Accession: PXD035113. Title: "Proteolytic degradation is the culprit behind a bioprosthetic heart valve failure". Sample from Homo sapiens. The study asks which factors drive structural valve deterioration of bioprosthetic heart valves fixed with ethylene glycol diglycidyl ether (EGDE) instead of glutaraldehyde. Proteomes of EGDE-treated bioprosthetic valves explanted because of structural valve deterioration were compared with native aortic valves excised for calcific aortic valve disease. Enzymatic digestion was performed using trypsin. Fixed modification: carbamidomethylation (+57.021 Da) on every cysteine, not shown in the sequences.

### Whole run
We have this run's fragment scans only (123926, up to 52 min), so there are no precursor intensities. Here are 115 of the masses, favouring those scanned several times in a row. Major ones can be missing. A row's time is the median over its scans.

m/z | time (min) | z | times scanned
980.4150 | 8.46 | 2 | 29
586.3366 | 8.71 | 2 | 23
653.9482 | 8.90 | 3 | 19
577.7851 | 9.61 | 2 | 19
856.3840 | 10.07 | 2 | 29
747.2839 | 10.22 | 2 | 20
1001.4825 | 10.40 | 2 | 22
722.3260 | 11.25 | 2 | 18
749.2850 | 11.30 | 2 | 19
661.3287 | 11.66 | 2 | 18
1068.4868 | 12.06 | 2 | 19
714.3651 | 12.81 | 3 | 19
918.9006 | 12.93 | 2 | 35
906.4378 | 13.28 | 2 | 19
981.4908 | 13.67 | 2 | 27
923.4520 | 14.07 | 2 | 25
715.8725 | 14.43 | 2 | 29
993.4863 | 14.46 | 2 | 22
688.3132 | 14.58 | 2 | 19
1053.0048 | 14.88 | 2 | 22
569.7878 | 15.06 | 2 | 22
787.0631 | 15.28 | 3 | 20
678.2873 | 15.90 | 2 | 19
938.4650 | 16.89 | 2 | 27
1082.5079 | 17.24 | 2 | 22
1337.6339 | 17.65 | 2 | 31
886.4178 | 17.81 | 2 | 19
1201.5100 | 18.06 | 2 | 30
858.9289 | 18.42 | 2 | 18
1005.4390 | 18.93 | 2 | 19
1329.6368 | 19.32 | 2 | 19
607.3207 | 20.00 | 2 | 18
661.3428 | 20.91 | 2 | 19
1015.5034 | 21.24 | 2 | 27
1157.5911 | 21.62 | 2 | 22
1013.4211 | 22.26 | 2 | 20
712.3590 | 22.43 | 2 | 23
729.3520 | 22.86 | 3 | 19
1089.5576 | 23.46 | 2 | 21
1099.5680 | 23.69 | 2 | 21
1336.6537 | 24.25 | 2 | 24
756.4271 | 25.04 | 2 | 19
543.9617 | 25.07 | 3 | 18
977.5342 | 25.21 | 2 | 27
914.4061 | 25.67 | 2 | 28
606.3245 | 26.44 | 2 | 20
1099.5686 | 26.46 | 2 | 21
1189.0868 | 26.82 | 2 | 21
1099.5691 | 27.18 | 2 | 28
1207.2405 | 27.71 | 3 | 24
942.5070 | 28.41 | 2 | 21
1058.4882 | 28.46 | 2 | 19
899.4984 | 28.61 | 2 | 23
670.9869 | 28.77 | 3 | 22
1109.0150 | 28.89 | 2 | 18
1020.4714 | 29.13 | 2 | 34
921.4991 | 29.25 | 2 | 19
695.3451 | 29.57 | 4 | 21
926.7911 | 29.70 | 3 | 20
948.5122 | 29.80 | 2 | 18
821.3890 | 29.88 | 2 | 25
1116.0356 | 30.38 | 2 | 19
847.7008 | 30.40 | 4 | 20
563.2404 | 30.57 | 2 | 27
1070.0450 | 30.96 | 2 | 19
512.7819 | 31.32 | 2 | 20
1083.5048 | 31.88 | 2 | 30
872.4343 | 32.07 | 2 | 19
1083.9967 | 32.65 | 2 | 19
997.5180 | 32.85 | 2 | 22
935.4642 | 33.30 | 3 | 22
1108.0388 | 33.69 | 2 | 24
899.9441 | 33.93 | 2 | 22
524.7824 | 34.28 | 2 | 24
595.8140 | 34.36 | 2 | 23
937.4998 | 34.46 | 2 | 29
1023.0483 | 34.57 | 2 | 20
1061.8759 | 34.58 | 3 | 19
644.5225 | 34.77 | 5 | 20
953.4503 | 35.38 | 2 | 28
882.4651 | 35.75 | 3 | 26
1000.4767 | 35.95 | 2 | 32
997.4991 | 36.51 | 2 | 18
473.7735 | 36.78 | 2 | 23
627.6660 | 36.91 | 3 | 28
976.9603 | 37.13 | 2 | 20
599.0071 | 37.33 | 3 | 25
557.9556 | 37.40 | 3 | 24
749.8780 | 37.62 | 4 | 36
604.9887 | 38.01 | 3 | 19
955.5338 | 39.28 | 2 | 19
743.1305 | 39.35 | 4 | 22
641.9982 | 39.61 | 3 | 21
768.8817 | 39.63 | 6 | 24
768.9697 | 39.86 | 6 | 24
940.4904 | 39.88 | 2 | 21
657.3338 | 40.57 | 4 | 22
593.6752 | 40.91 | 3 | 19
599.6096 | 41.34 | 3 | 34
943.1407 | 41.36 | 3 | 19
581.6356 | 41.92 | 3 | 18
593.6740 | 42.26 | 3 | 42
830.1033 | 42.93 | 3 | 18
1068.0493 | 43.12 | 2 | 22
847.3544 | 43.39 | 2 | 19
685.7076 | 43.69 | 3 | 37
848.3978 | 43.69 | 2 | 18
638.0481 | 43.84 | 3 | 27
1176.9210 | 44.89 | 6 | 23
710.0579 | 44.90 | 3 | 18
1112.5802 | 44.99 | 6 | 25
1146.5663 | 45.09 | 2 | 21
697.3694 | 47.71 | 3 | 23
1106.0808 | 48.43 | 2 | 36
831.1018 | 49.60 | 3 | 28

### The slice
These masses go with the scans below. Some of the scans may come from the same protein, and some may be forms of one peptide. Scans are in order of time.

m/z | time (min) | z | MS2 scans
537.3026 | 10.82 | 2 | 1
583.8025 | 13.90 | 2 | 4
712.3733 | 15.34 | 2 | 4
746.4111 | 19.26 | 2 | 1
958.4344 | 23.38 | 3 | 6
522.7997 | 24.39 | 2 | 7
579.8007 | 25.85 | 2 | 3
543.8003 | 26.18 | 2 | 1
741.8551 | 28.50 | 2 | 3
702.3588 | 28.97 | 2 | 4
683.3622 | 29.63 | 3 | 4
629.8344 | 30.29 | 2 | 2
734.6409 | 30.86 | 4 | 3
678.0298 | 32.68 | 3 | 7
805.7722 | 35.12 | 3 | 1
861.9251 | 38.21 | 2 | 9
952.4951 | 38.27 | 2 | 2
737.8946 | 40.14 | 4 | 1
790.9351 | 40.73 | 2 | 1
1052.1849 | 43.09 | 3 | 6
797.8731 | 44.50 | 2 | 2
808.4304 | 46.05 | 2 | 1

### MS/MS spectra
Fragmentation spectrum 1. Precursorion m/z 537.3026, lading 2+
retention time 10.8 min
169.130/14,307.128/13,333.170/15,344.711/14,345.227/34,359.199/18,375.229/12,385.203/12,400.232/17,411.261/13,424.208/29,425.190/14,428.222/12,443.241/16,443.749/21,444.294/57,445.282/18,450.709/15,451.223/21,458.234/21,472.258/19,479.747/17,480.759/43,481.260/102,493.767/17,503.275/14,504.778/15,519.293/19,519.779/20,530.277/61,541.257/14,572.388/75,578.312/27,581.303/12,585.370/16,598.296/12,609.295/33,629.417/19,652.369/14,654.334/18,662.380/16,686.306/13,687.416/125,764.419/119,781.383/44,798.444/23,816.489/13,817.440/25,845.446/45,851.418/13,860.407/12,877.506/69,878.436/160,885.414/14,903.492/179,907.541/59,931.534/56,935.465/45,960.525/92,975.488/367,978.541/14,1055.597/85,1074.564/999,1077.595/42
Peaks accounted for:
y3+ 345.227
y4+ 444.294
y5+ 572.388
y6+ 687.416
y8+ 903.492
y9+ 960.525
y9++ 480.759
y7-H2O+ 798.444
y8-H2O++ 443.241
Call: LGSEDKVLGR, probability 0.99
Source protein: Retinoic acid receptor responder protein 2 (RARRES2, Q99969)

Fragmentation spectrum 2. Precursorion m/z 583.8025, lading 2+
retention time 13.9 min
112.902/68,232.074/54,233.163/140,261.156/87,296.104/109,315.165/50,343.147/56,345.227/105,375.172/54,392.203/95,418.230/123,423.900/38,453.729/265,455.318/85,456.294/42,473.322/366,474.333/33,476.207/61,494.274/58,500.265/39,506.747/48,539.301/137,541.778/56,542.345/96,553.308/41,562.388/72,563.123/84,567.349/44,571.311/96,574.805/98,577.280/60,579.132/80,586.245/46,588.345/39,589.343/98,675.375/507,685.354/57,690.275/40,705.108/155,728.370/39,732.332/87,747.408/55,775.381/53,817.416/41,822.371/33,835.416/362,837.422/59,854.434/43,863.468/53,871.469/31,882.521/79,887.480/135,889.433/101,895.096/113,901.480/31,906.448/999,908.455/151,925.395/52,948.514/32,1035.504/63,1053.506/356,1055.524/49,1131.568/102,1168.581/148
Peaks accounted for:
y3+ 345.227
y4+ 473.322
y5+ 588.345
y6+ 675.375
y7+ 835.416
y8+ 906.448
y8++ 453.729
y9+ 1053.506
b2+ 261.156
b7+ 822.371
y4-NH3+ 456.294
y5-NH3+ 571.311
y8-NH3+ 889.433
y9-H2O+ 1035.504
a2+ 233.163
precursor-H2O++ 574.805
internal-AC 232.074
Call: LFACSN(deam)KIGR, probability 0.99
Source protein: Gelsolin (GSN, P06396)

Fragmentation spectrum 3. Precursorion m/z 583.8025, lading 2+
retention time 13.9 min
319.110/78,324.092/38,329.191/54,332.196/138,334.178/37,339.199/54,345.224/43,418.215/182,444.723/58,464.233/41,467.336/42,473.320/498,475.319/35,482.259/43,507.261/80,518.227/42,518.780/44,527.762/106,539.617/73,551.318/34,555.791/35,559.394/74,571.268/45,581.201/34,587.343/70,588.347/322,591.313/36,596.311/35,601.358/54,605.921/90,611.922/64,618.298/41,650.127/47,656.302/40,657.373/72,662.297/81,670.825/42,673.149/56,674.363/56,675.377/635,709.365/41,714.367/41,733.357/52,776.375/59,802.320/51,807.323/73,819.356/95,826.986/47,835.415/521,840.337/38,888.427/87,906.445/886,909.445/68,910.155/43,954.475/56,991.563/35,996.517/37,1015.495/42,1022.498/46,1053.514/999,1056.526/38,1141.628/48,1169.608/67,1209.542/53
The same precursor as scan 2 and at about the same time. The peaks in common include that scan's y3+, y4+, y5+, y6+, y7+, y8+ and y9+.
Peaks accounted for:
y3+ 345.224
y4+ 473.320
y5+ 588.347
y6+ 675.377
y7+ 835.415
y8+ 906.445
y9+ 1053.514
b3+ 332.196
y6-H2O+ 657.373
y6-H2O++ 329.191
y8-H2O+ 888.427
y8-H2O++ 444.723
Call: LFACSN(deam)KIGR, probability 0.99
Source protein: Gelsolin (GSN, P06396)

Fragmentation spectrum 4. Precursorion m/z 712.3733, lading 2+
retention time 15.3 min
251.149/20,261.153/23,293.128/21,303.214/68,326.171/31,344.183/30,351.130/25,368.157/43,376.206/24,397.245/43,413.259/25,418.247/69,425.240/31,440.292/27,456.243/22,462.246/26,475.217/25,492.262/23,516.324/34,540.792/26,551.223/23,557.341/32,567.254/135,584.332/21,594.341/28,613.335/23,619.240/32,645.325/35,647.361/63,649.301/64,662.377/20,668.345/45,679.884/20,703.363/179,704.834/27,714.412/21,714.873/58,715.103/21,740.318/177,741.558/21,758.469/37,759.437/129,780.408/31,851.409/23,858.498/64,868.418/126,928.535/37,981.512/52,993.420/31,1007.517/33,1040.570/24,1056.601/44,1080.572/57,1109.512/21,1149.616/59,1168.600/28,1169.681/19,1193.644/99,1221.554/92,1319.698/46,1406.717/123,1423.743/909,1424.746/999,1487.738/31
Peaks accounted for:
y6+ 740.318
y7+ 868.418
y8+ 981.512
y9+ 1080.572
y9++ 540.792
y10+ 1193.644
b3+ 344.183
b3-H2O+ 326.171
b4-H2O+ 425.240
precursor-H2O++ 703.363
precursor+ 1423.743
precursor+ iso1 1424.746
Call: ETIVLKEGSEYR, probability 0.90
Source protein: Rho GDP-dissociation inhibitor 2 (ARHGDIB, P52566)

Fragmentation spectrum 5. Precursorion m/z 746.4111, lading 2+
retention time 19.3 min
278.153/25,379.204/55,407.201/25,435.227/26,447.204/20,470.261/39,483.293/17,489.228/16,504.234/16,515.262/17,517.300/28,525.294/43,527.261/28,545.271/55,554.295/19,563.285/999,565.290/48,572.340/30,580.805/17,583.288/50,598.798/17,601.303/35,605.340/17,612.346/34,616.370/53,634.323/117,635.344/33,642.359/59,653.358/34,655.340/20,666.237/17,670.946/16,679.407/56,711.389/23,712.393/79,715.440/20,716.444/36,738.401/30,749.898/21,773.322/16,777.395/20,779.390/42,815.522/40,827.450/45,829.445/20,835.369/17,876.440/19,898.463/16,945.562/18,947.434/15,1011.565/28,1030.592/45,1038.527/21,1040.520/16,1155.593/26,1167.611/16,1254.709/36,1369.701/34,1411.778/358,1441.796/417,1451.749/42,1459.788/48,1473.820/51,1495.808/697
Peaks accounted for:
y4+ 517.300
y5+ 616.370
y6+ 715.440
y9+ 1030.592
y10++ 572.340
b8+ 876.440
y11-NH3+ 1254.709
Call: YGQISEVVVVKDR, probability 0.90
Source protein: Cold-inducible RNA-binding protein (CIRBP, Q14011)

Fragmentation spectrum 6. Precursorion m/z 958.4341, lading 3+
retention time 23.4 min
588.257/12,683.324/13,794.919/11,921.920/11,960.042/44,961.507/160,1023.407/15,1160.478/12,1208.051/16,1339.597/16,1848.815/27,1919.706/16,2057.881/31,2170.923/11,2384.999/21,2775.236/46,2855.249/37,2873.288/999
Peaks accounted for:
y10+ 1023.407
y11+ 1160.478
y24++ 1208.051
y6-NH3+ 588.257
precursor+ 2873.288
Call: VPFDAATLHTSTAMAAQHGMDDDGTGQK, probability 0.60
Source protein: Gelsolin (GSN, P06396), if the peptide is right

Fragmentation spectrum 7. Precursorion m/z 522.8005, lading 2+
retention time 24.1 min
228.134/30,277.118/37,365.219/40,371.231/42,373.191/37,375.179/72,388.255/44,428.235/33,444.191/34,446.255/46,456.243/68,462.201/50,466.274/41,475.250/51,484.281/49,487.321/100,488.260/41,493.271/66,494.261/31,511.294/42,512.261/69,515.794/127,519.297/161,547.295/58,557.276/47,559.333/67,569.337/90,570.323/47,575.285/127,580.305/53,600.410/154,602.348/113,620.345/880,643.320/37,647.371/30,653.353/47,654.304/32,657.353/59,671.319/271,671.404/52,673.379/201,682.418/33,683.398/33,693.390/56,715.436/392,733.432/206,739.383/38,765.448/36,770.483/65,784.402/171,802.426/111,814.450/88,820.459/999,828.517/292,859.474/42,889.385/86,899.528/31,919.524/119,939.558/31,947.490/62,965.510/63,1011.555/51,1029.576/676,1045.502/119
Peaks accounted for:
y3+ 388.255
y4+ 487.321
y5+ 600.410
y6+ 715.436
y7+ 828.517
b6+ 657.353
y3-NH3+ 371.231
y8-H2O+ 939.558
Call: SEIDLVQIK, probability 0.90
Source protein: Annexin A7 (ANXA7, P20073)

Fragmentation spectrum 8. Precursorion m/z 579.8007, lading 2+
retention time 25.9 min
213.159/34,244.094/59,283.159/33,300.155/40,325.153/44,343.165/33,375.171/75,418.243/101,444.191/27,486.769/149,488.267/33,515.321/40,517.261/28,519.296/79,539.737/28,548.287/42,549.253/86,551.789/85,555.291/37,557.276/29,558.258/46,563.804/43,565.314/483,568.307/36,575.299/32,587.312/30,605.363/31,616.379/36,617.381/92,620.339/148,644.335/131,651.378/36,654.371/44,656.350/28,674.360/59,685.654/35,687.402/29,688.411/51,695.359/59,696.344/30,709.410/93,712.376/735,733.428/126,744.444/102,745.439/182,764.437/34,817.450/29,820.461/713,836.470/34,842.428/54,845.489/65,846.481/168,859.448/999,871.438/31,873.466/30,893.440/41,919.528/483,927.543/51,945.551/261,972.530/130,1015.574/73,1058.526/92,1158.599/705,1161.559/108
Peaks accounted for:
y3+ 418.243
y4+ 565.314
y4++ 283.159
y5+ 712.376
y6+ 859.448
y7+ 972.530
y7++ 486.769
b3+ 300.155
y4-NH3+ 548.287
y5-NH3+ 695.359
y6-NH3+ 842.428
precursor+ 1158.599
Call: GEIFFFKDR, probability 0.99
Source protein: 72 kDa type IV collagenase (MMP2, P08253)

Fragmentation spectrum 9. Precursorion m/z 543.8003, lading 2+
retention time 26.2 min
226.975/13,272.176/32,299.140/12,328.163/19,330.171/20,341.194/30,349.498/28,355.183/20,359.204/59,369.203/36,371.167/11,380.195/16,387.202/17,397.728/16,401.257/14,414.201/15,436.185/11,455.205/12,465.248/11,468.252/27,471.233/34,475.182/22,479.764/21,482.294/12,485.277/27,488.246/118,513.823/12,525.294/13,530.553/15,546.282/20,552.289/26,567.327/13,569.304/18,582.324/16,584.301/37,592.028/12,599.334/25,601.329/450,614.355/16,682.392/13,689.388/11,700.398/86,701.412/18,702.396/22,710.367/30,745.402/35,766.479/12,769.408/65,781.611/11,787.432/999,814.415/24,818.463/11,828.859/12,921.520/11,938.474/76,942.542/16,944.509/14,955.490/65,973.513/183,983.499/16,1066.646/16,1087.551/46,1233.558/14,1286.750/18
Peaks accounted for:
y3+ 359.204
y4+ 488.246
y5+ 601.329
y6+ 700.398
y7+ 787.432
y8+ 973.513
b3+ 387.202
y3-H2O+ 341.194
y5-NH3+ 584.301
y6-H2O+ 682.392
y8-H2O+ 955.490
Call: IWSVLESPR, probability 0.99
Source protein: MAM domain-containing protein 2 (MAMDC2, Q7Z304)

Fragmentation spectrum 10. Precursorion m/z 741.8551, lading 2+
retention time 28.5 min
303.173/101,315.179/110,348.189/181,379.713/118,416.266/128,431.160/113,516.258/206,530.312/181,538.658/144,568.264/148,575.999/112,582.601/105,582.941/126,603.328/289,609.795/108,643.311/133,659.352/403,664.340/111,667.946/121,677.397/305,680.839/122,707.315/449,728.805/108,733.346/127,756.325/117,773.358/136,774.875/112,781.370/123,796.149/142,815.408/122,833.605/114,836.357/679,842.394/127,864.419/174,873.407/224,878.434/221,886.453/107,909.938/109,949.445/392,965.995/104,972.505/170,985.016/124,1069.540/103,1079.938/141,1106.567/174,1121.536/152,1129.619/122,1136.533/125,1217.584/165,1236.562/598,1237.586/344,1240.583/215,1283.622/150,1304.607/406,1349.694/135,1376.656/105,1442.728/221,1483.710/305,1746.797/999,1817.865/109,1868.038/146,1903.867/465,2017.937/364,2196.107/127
Peaks accounted for:
y6+ 707.315
y7+ 836.357
y8+ 949.445
y9++ 568.264
y10+ 1236.562
b3+ 348.189
b11+ 1349.694
b4-H2O+ 516.258
b7-H2O+ 815.408
b10-NH3++ 609.795
precursor-NH3++ 733.346
Call: FVTWIEGVM(ox)RNN(deam), probability 0.70; or FVTWIEGVM(ox)RN(deam)N, probability 0.30
Same sequence; the site is what is uncertain.
Source protein: Plasminogen (PLG, P00747)

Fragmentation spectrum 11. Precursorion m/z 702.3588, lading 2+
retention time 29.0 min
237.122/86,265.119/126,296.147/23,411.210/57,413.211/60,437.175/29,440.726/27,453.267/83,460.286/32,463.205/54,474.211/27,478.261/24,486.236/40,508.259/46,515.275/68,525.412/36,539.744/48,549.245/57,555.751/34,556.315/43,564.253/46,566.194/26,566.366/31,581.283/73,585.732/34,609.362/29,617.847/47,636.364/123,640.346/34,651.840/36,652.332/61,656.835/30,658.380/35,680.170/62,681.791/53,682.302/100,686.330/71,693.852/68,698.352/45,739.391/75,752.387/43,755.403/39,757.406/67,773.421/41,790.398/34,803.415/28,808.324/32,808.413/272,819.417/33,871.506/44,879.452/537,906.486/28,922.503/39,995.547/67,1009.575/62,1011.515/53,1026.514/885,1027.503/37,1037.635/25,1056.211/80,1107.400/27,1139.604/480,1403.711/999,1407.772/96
Peaks accounted for:
y4+ 636.364
y6+ 808.413
y7+ 879.452
y8+ 1026.514
y9+ 1139.604
y10++ 651.840
b2+ 265.119
y6-H2O+ 790.398
a2+ 237.122
precursor-NH3++ 693.852
precursor+ 1403.711
Call: TYIFAGDKFWR, probability 0.99
Source protein: 72 kDa type IV collagenase (MMP2, P08253)

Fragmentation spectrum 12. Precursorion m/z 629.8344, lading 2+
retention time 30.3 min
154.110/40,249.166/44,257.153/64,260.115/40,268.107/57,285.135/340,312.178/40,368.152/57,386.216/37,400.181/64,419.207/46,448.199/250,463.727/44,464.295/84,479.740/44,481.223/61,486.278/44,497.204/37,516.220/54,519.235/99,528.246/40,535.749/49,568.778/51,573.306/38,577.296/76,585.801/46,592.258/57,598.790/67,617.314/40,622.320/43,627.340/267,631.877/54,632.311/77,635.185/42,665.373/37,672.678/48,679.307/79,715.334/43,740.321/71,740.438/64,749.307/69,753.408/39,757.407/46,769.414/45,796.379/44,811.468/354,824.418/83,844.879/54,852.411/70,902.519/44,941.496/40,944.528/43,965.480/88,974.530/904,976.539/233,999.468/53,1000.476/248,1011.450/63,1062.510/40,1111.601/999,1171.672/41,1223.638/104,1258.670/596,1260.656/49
Peaks accounted for:
y4+ 464.295
y5+ 627.340
y6+ 740.438
y7+ 811.468
y8+ 974.530
y9+ 1111.601
b2+ 285.135
b3+ 448.199
b4+ 519.235
b5+ 632.311
b7+ 852.411
b8+ 999.468
precursor+ 1258.670
Call: FHYAIYGFLK, probability 0.99
Source protein: MAM domain-containing protein 2 (MAMDC2, Q7Z304)

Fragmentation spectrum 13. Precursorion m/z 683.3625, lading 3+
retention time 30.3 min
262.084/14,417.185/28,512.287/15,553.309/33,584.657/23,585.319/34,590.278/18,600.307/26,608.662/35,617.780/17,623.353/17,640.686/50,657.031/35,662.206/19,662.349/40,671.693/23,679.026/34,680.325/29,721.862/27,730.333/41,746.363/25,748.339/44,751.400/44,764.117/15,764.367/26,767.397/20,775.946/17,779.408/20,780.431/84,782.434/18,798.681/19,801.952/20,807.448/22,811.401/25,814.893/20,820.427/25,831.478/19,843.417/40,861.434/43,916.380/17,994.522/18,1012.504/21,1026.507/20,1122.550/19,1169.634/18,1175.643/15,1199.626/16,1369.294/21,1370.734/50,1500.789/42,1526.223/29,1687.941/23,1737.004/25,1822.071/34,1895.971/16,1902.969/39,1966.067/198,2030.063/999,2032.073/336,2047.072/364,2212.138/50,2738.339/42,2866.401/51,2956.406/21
Peaks accounted for:
y6+ 780.431
y10+ 1169.634
y10++ 585.319
y13+ 1500.789
y14++ 807.448
b9+ 1026.507
b4-H2O+ 417.185
b7-H2O+ 748.339
b8-H2O+ 861.434
b11-H2O+ 1122.550
Call: EPAHLMSLFGGKPM(ox)IIYK, probability 0.90
Source protein: Gelsolin (GSN, P06396)

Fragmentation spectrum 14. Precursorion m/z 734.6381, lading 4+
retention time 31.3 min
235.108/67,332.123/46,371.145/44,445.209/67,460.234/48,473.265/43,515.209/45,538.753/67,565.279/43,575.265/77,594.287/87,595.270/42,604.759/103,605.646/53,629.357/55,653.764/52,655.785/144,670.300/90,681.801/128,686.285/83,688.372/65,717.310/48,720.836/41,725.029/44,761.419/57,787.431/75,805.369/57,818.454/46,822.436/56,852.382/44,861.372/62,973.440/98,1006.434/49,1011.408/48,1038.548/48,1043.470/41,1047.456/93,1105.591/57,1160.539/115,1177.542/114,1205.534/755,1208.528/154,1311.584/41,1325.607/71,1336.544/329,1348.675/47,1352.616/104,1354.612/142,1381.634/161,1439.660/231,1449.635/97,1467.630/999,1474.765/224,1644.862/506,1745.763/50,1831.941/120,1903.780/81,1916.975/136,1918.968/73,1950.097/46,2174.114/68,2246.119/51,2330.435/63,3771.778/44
Peaks accounted for:
y11++ 629.357
y13+ 1474.765
y15+ 1644.862
b6+ 761.419
b7+ 818.454
b10+ 1105.591
b12+ 1348.675
b20+ 2246.119
Call: DKYILQGVTSWGLGCARPN(deam)KPGVYVR, probability 0.35
Source protein: Plasminogen (PLG, P00747), if the peptide is right

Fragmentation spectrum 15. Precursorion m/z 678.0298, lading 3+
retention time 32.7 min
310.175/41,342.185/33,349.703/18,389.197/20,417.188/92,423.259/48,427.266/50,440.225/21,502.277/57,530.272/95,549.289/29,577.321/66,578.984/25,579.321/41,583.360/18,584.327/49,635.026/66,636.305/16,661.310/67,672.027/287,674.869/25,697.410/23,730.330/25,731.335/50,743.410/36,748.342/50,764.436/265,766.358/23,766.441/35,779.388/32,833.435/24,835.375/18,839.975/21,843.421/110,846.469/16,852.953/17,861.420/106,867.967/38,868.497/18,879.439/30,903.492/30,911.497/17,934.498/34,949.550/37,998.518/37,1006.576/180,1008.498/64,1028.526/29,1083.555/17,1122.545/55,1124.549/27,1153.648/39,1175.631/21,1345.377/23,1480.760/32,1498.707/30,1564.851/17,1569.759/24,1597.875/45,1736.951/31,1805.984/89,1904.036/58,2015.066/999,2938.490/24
Compared with scan 13, the neutral mass is about 16.00 Da lighter. Moved by the same mass, divided by the ion's charge: scan 13's y6+ to 764.436, y10+ to 1153.648, y10++ to 577.321.
Peaks accounted for:
y2+ 310.175
y3+ 423.259
y6+ 764.436
y8+ 949.550
y9+ 1006.576
y10+ 1153.648
y10++ 577.321
y14+ 1597.875
y15++ 867.967
y15+++ 578.984
y16+ 1805.984
y16++ 903.492
b7+ 766.358
b8+ 879.439
b8++ 440.225
b4-H2O+ 417.188
b5-H2O+ 530.272
b6-H2O+ 661.310
b7-H2O+ 748.342
b8-H2O+ 861.420
b9-H2O+ 1008.498
b11-H2O+ 1122.545
b16-H2O++ 852.953
b17-H2O++ 934.498
precursor-H2O+++ 672.027
internal-PMI 342.185
y15+++ iso1 579.321
Call: EPAHLMSLFGGKPMIIYK, probability 0.99
Source protein: Gelsolin (GSN, P06396)

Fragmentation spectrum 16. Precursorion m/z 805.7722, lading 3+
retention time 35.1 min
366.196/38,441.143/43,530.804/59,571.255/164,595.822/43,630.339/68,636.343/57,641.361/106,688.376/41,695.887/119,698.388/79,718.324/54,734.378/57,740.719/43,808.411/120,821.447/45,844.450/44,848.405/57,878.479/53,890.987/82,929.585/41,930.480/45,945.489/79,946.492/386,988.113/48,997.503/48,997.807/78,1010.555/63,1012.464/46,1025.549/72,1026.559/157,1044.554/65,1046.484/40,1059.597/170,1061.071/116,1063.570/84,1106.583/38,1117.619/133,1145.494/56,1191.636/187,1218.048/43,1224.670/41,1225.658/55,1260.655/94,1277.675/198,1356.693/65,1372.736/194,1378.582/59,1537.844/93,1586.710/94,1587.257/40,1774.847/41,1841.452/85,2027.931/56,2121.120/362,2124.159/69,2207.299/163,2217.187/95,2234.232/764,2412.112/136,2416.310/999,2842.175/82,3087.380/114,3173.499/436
Peaks accounted for:
y5+ 636.343
y7+ 821.447
y8+ 878.479
y9+ 1025.549
y11+ 1225.658
y12+ 1356.693
y20+ 2217.187
b6+ 641.361
b9+ 946.492
b10+ 1059.597
b11++ 595.822
b12+ 1277.675
b13++ 695.887
b14+ 1537.844
b20+ 2121.120
b20++ 1061.071
b21+ 2234.232
b21++ 1117.619
b12-NH3+ 1260.655
b12-H2O++ 630.339
b13-H2O+ 1372.736
b18-NH3++ 930.480
Call: VVQGKEPAHLMSLFGGKPMIIY, probability 0.99
Source protein: Gelsolin (GSN, P06396)

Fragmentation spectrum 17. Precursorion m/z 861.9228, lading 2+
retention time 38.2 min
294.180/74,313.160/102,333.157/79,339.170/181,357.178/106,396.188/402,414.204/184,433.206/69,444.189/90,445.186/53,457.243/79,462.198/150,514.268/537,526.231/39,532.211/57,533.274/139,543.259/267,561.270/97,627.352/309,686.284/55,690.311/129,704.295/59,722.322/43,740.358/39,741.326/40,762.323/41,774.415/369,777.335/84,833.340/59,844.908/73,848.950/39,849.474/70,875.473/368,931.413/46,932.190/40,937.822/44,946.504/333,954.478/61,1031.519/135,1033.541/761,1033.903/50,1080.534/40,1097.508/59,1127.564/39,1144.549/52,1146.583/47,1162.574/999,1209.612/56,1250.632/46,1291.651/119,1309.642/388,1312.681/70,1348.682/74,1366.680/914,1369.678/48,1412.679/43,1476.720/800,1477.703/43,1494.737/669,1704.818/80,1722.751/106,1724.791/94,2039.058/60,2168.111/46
Peaks accounted for:
y2+ 294.180
y3+ 457.243
y4+ 514.268
y5+ 627.352
y6+ 774.415
y7+ 875.473
y8+ 946.504
y9+ 1033.541
y10+ 1162.574
y11+ 1309.642
y12+ 1366.680
y13+ 1494.737
b3+ 357.178
b4+ 414.204
b5+ 561.270
b6+ 690.311
b7+ 777.335
y10-H2O+ 1144.549
y11-H2O+ 1291.651
y12-H2O+ 1348.682
y13-H2O+ 1476.720
y13-NH3+ 1477.703
b3-H2O+ 339.170
b4-H2O+ 396.188
b5-H2O+ 543.259
b9-H2O+ 931.413
a5+ 533.274
internal-QGF 333.157
internal-QGFE 462.198
Call: EVQGFESATFLGYFK, probability 0.99
Source protein: Gelsolin (GSN, P06396)

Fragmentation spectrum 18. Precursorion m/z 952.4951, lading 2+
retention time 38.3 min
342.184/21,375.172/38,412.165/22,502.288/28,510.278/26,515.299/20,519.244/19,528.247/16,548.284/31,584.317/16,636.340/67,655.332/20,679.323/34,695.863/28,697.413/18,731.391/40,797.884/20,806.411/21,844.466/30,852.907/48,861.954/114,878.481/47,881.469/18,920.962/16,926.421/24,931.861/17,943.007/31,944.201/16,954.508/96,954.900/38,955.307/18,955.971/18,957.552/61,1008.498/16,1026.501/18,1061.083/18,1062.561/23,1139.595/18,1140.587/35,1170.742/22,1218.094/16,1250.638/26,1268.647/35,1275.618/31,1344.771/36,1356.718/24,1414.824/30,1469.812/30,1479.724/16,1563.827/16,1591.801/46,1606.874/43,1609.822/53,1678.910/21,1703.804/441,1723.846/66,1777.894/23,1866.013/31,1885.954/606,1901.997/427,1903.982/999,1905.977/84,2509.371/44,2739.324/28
Relative to scan 15, the neutral mass is about 128.09 Da lighter. Moved by the same mass: that scan's y6+ to 636.340 (y5+ here), y9+ to 878.481 (y8+ here), y14+ to 1469.812 (y13+ here).
Peaks accounted for:
y5+ 636.340
y8+ 878.481
y12+ 1356.718
y13+ 1469.812
y14+ 1606.874
b5+ 548.284
b6+ 679.323
b9+ 1026.501
b12+ 1268.647
b15+ 1609.822
b16++ 861.954
b9-H2O+ 1008.498
b12-H2O+ 1250.638
b14-NH3+ 1479.724
b15-H2O+ 1591.801
precursor+ 1903.982
Call: EPAHLMSLFGGKPMIIY, probability 0.90
Source protein: Gelsolin (GSN, P06396)

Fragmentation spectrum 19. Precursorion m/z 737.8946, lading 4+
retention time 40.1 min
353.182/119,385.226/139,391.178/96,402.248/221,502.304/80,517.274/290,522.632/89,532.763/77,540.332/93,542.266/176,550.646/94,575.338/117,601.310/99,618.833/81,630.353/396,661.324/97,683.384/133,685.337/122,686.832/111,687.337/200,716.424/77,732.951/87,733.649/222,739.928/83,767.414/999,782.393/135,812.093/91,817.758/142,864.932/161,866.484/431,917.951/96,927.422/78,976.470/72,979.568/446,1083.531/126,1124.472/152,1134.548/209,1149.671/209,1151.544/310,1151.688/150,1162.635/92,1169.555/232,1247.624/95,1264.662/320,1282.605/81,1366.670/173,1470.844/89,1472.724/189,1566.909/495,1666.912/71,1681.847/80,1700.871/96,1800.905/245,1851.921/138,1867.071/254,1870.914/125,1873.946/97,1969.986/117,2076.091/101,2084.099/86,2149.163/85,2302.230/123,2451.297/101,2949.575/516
Peaks accounted for:
y3+ 402.248
y4+ 517.274
y5+ 630.353
y6+ 767.414
y7+ 866.484
y8+ 979.568
y10+ 1149.671
y10++ 575.338
y14+++ 522.632
y15+ 1666.912
y17+ 1867.071
b10+ 1169.555
b15++ 864.932
b17+ 1870.914
b18+ 1969.986
y3-NH3+ 385.226
b3-H2O+ 353.182
b9-H2O++ 532.763
b10-H2O+ 1151.544
b12-NH3+ 1366.670
b14-H2O++ 782.393
b21-NH3+ 2302.230
precursor-NH3++++ 733.649
Call: ELQKPDSFHSLTPTFAAVLVHIDNLR, probability 0.99
Source protein: GDH/6PGL endoplasmic bifunctional protein (H6PD, O95479)

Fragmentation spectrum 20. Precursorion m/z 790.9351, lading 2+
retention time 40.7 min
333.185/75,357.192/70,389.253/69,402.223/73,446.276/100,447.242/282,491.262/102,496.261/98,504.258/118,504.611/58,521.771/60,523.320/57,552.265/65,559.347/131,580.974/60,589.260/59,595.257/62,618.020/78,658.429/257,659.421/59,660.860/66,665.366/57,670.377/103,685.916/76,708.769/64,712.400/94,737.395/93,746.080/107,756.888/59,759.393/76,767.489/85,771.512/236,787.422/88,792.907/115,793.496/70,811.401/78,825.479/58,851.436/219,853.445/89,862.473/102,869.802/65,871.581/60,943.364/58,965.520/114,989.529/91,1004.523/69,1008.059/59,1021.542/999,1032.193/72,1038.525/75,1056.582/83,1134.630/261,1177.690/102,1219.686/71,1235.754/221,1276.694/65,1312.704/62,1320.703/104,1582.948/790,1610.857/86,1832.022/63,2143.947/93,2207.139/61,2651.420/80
Peaks accounted for:
y3+ 333.185
y4+ 496.261
y6+ 737.395
y7+ 851.436
y9+ 1021.542
y10+ 1134.630
y11+ 1320.703
y11++ 660.860
b3+ 447.242
y9-NH3+ 1004.523
internal-WIG 357.192
internal-FWIG 504.258
Call: IFWIGLNQLYSAR, probability 0.99
Source protein: Lymphocyte antigen 75 (LY75, O60449)

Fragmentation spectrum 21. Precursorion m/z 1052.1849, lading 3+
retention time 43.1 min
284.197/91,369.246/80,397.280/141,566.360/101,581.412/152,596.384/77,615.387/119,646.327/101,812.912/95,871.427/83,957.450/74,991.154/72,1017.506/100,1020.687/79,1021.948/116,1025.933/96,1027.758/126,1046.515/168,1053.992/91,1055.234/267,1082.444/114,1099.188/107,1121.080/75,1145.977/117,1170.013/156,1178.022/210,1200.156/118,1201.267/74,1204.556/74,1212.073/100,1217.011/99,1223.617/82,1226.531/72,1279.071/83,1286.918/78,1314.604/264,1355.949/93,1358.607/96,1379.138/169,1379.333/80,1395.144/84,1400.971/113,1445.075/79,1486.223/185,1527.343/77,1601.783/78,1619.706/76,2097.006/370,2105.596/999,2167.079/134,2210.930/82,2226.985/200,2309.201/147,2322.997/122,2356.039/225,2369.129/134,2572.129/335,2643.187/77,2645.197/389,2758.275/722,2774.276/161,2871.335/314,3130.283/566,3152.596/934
Peaks accounted for: nothing assigned
Call: no confident match

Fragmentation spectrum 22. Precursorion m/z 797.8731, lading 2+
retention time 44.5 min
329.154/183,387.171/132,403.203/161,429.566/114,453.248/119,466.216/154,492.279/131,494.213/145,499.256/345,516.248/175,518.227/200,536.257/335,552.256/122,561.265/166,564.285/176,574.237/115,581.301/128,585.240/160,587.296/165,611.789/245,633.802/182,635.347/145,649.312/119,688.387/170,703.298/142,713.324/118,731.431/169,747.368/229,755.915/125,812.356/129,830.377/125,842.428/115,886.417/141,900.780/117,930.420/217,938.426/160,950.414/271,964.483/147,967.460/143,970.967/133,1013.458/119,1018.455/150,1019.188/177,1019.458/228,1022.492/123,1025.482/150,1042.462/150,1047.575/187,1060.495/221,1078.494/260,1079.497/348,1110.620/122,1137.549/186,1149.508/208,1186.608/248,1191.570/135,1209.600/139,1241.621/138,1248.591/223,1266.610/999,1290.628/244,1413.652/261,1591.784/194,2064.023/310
Relative to scan 17, this peptide measures about 128.10 Da lighter. The peaks in common include that scan's b5+. Moved by the same mass: scan 17's y5+ to 499.256 (y4+ here), y7+ to 747.368 (y6+ here).
Peaks accounted for:
y2+ 329.154
y4+ 499.256
y6+ 747.368
b5+ 561.265
b11+ 1209.600
b12+ 1266.610
b8-H2O+ 830.377
b10-H2O+ 1078.494
b11-H2O+ 1191.570
b12-H2O+ 1248.591
b10-H2O+ iso1 1079.497
Call: EVQGFESATFLGYF, probability 0.60
Source protein: Gelsolin (GSN, P06396), if the peptide is right

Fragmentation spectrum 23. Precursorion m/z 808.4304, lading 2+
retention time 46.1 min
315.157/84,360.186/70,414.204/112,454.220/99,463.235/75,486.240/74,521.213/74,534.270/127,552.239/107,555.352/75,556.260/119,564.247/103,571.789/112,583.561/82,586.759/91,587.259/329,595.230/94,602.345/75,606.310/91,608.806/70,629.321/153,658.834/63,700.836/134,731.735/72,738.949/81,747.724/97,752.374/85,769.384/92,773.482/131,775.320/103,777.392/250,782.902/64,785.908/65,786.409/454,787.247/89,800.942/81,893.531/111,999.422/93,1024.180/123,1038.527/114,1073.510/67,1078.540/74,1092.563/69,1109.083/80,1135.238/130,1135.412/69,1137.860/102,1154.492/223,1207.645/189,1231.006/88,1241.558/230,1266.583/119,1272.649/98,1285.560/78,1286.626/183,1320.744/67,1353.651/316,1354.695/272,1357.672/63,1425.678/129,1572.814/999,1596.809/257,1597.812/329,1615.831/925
Peaks accounted for: nothing assigned
Call: unknown

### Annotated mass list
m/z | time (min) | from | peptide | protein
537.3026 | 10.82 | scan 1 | LGSEDKVLGR | RARRES2
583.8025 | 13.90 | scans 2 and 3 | LFACSN(deam)KIGR | GSN
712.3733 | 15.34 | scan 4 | ETIVLKEGSEYR | ARHGDIB
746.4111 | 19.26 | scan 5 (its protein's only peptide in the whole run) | YGQISEVVVVKDR | CIRBP (rests on one peptide)
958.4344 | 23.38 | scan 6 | VPFDAATLHTSTAMAAQHGMDDDGTGQK (uncertain) | GSN, if the peptide is right
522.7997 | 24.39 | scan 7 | SEIDLVQIK | ANXA7
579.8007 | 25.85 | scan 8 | GEIFFFKDR | MMP2
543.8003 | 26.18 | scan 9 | IWSVLESPR | MAMDC2
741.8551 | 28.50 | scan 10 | FVTWIEGVM(ox)RNN(deam) (site uncertain) | PLG
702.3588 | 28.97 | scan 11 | TYIFAGDKFWR | MMP2
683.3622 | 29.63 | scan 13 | EPAHLMSLFGGKPM(ox)IIYK | GSN
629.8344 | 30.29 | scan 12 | FHYAIYGFLK | MAMDC2
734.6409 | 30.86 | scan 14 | DKYILQGVTSWGLGCARPN(deam)KPGVYVR (only a guess) | PLG, if the peptide is right
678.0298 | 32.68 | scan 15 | EPAHLMSLFGGKPMIIYK | GSN
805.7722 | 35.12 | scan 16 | VVQGKEPAHLMSLFGGKPMIIY | GSN
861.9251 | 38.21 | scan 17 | EVQGFESATFLGYFK | GSN
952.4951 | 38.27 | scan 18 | EPAHLMSLFGGKPMIIY | GSN
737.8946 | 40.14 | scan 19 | ELQKPDSFHSLTPTFAAVLVHIDNLR | H6PD
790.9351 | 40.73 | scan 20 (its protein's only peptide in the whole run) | IFWIGLNQLYSAR | LY75 (rests on one peptide)
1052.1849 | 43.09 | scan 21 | not assigned | -
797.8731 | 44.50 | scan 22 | EVQGFESATFLGYF (uncertain) | GSN, if the peptide is right
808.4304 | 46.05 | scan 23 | not assigned | -

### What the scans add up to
- Scans 2, 3, 13, 15, 16, 17 and 18: 5 peptides of Gelsolin (GSN, P06396). These scans cover residues 148-162, 526-548 and 669-678 of its 782 residues. Scans 6 and 22 may belong here too.
- Scans 8 and 11: 2 peptides of 72 kDa type IV collagenase (MMP2, P08253). These scans cover residues 483-491 and 580-590 of its 660 residues.
- Scans 9 and 12: 2 peptides of MAM domain-containing protein 2 (MAMDC2, Q7Z304). These scans cover residues 414-423 and 443-451 of its 686 residues.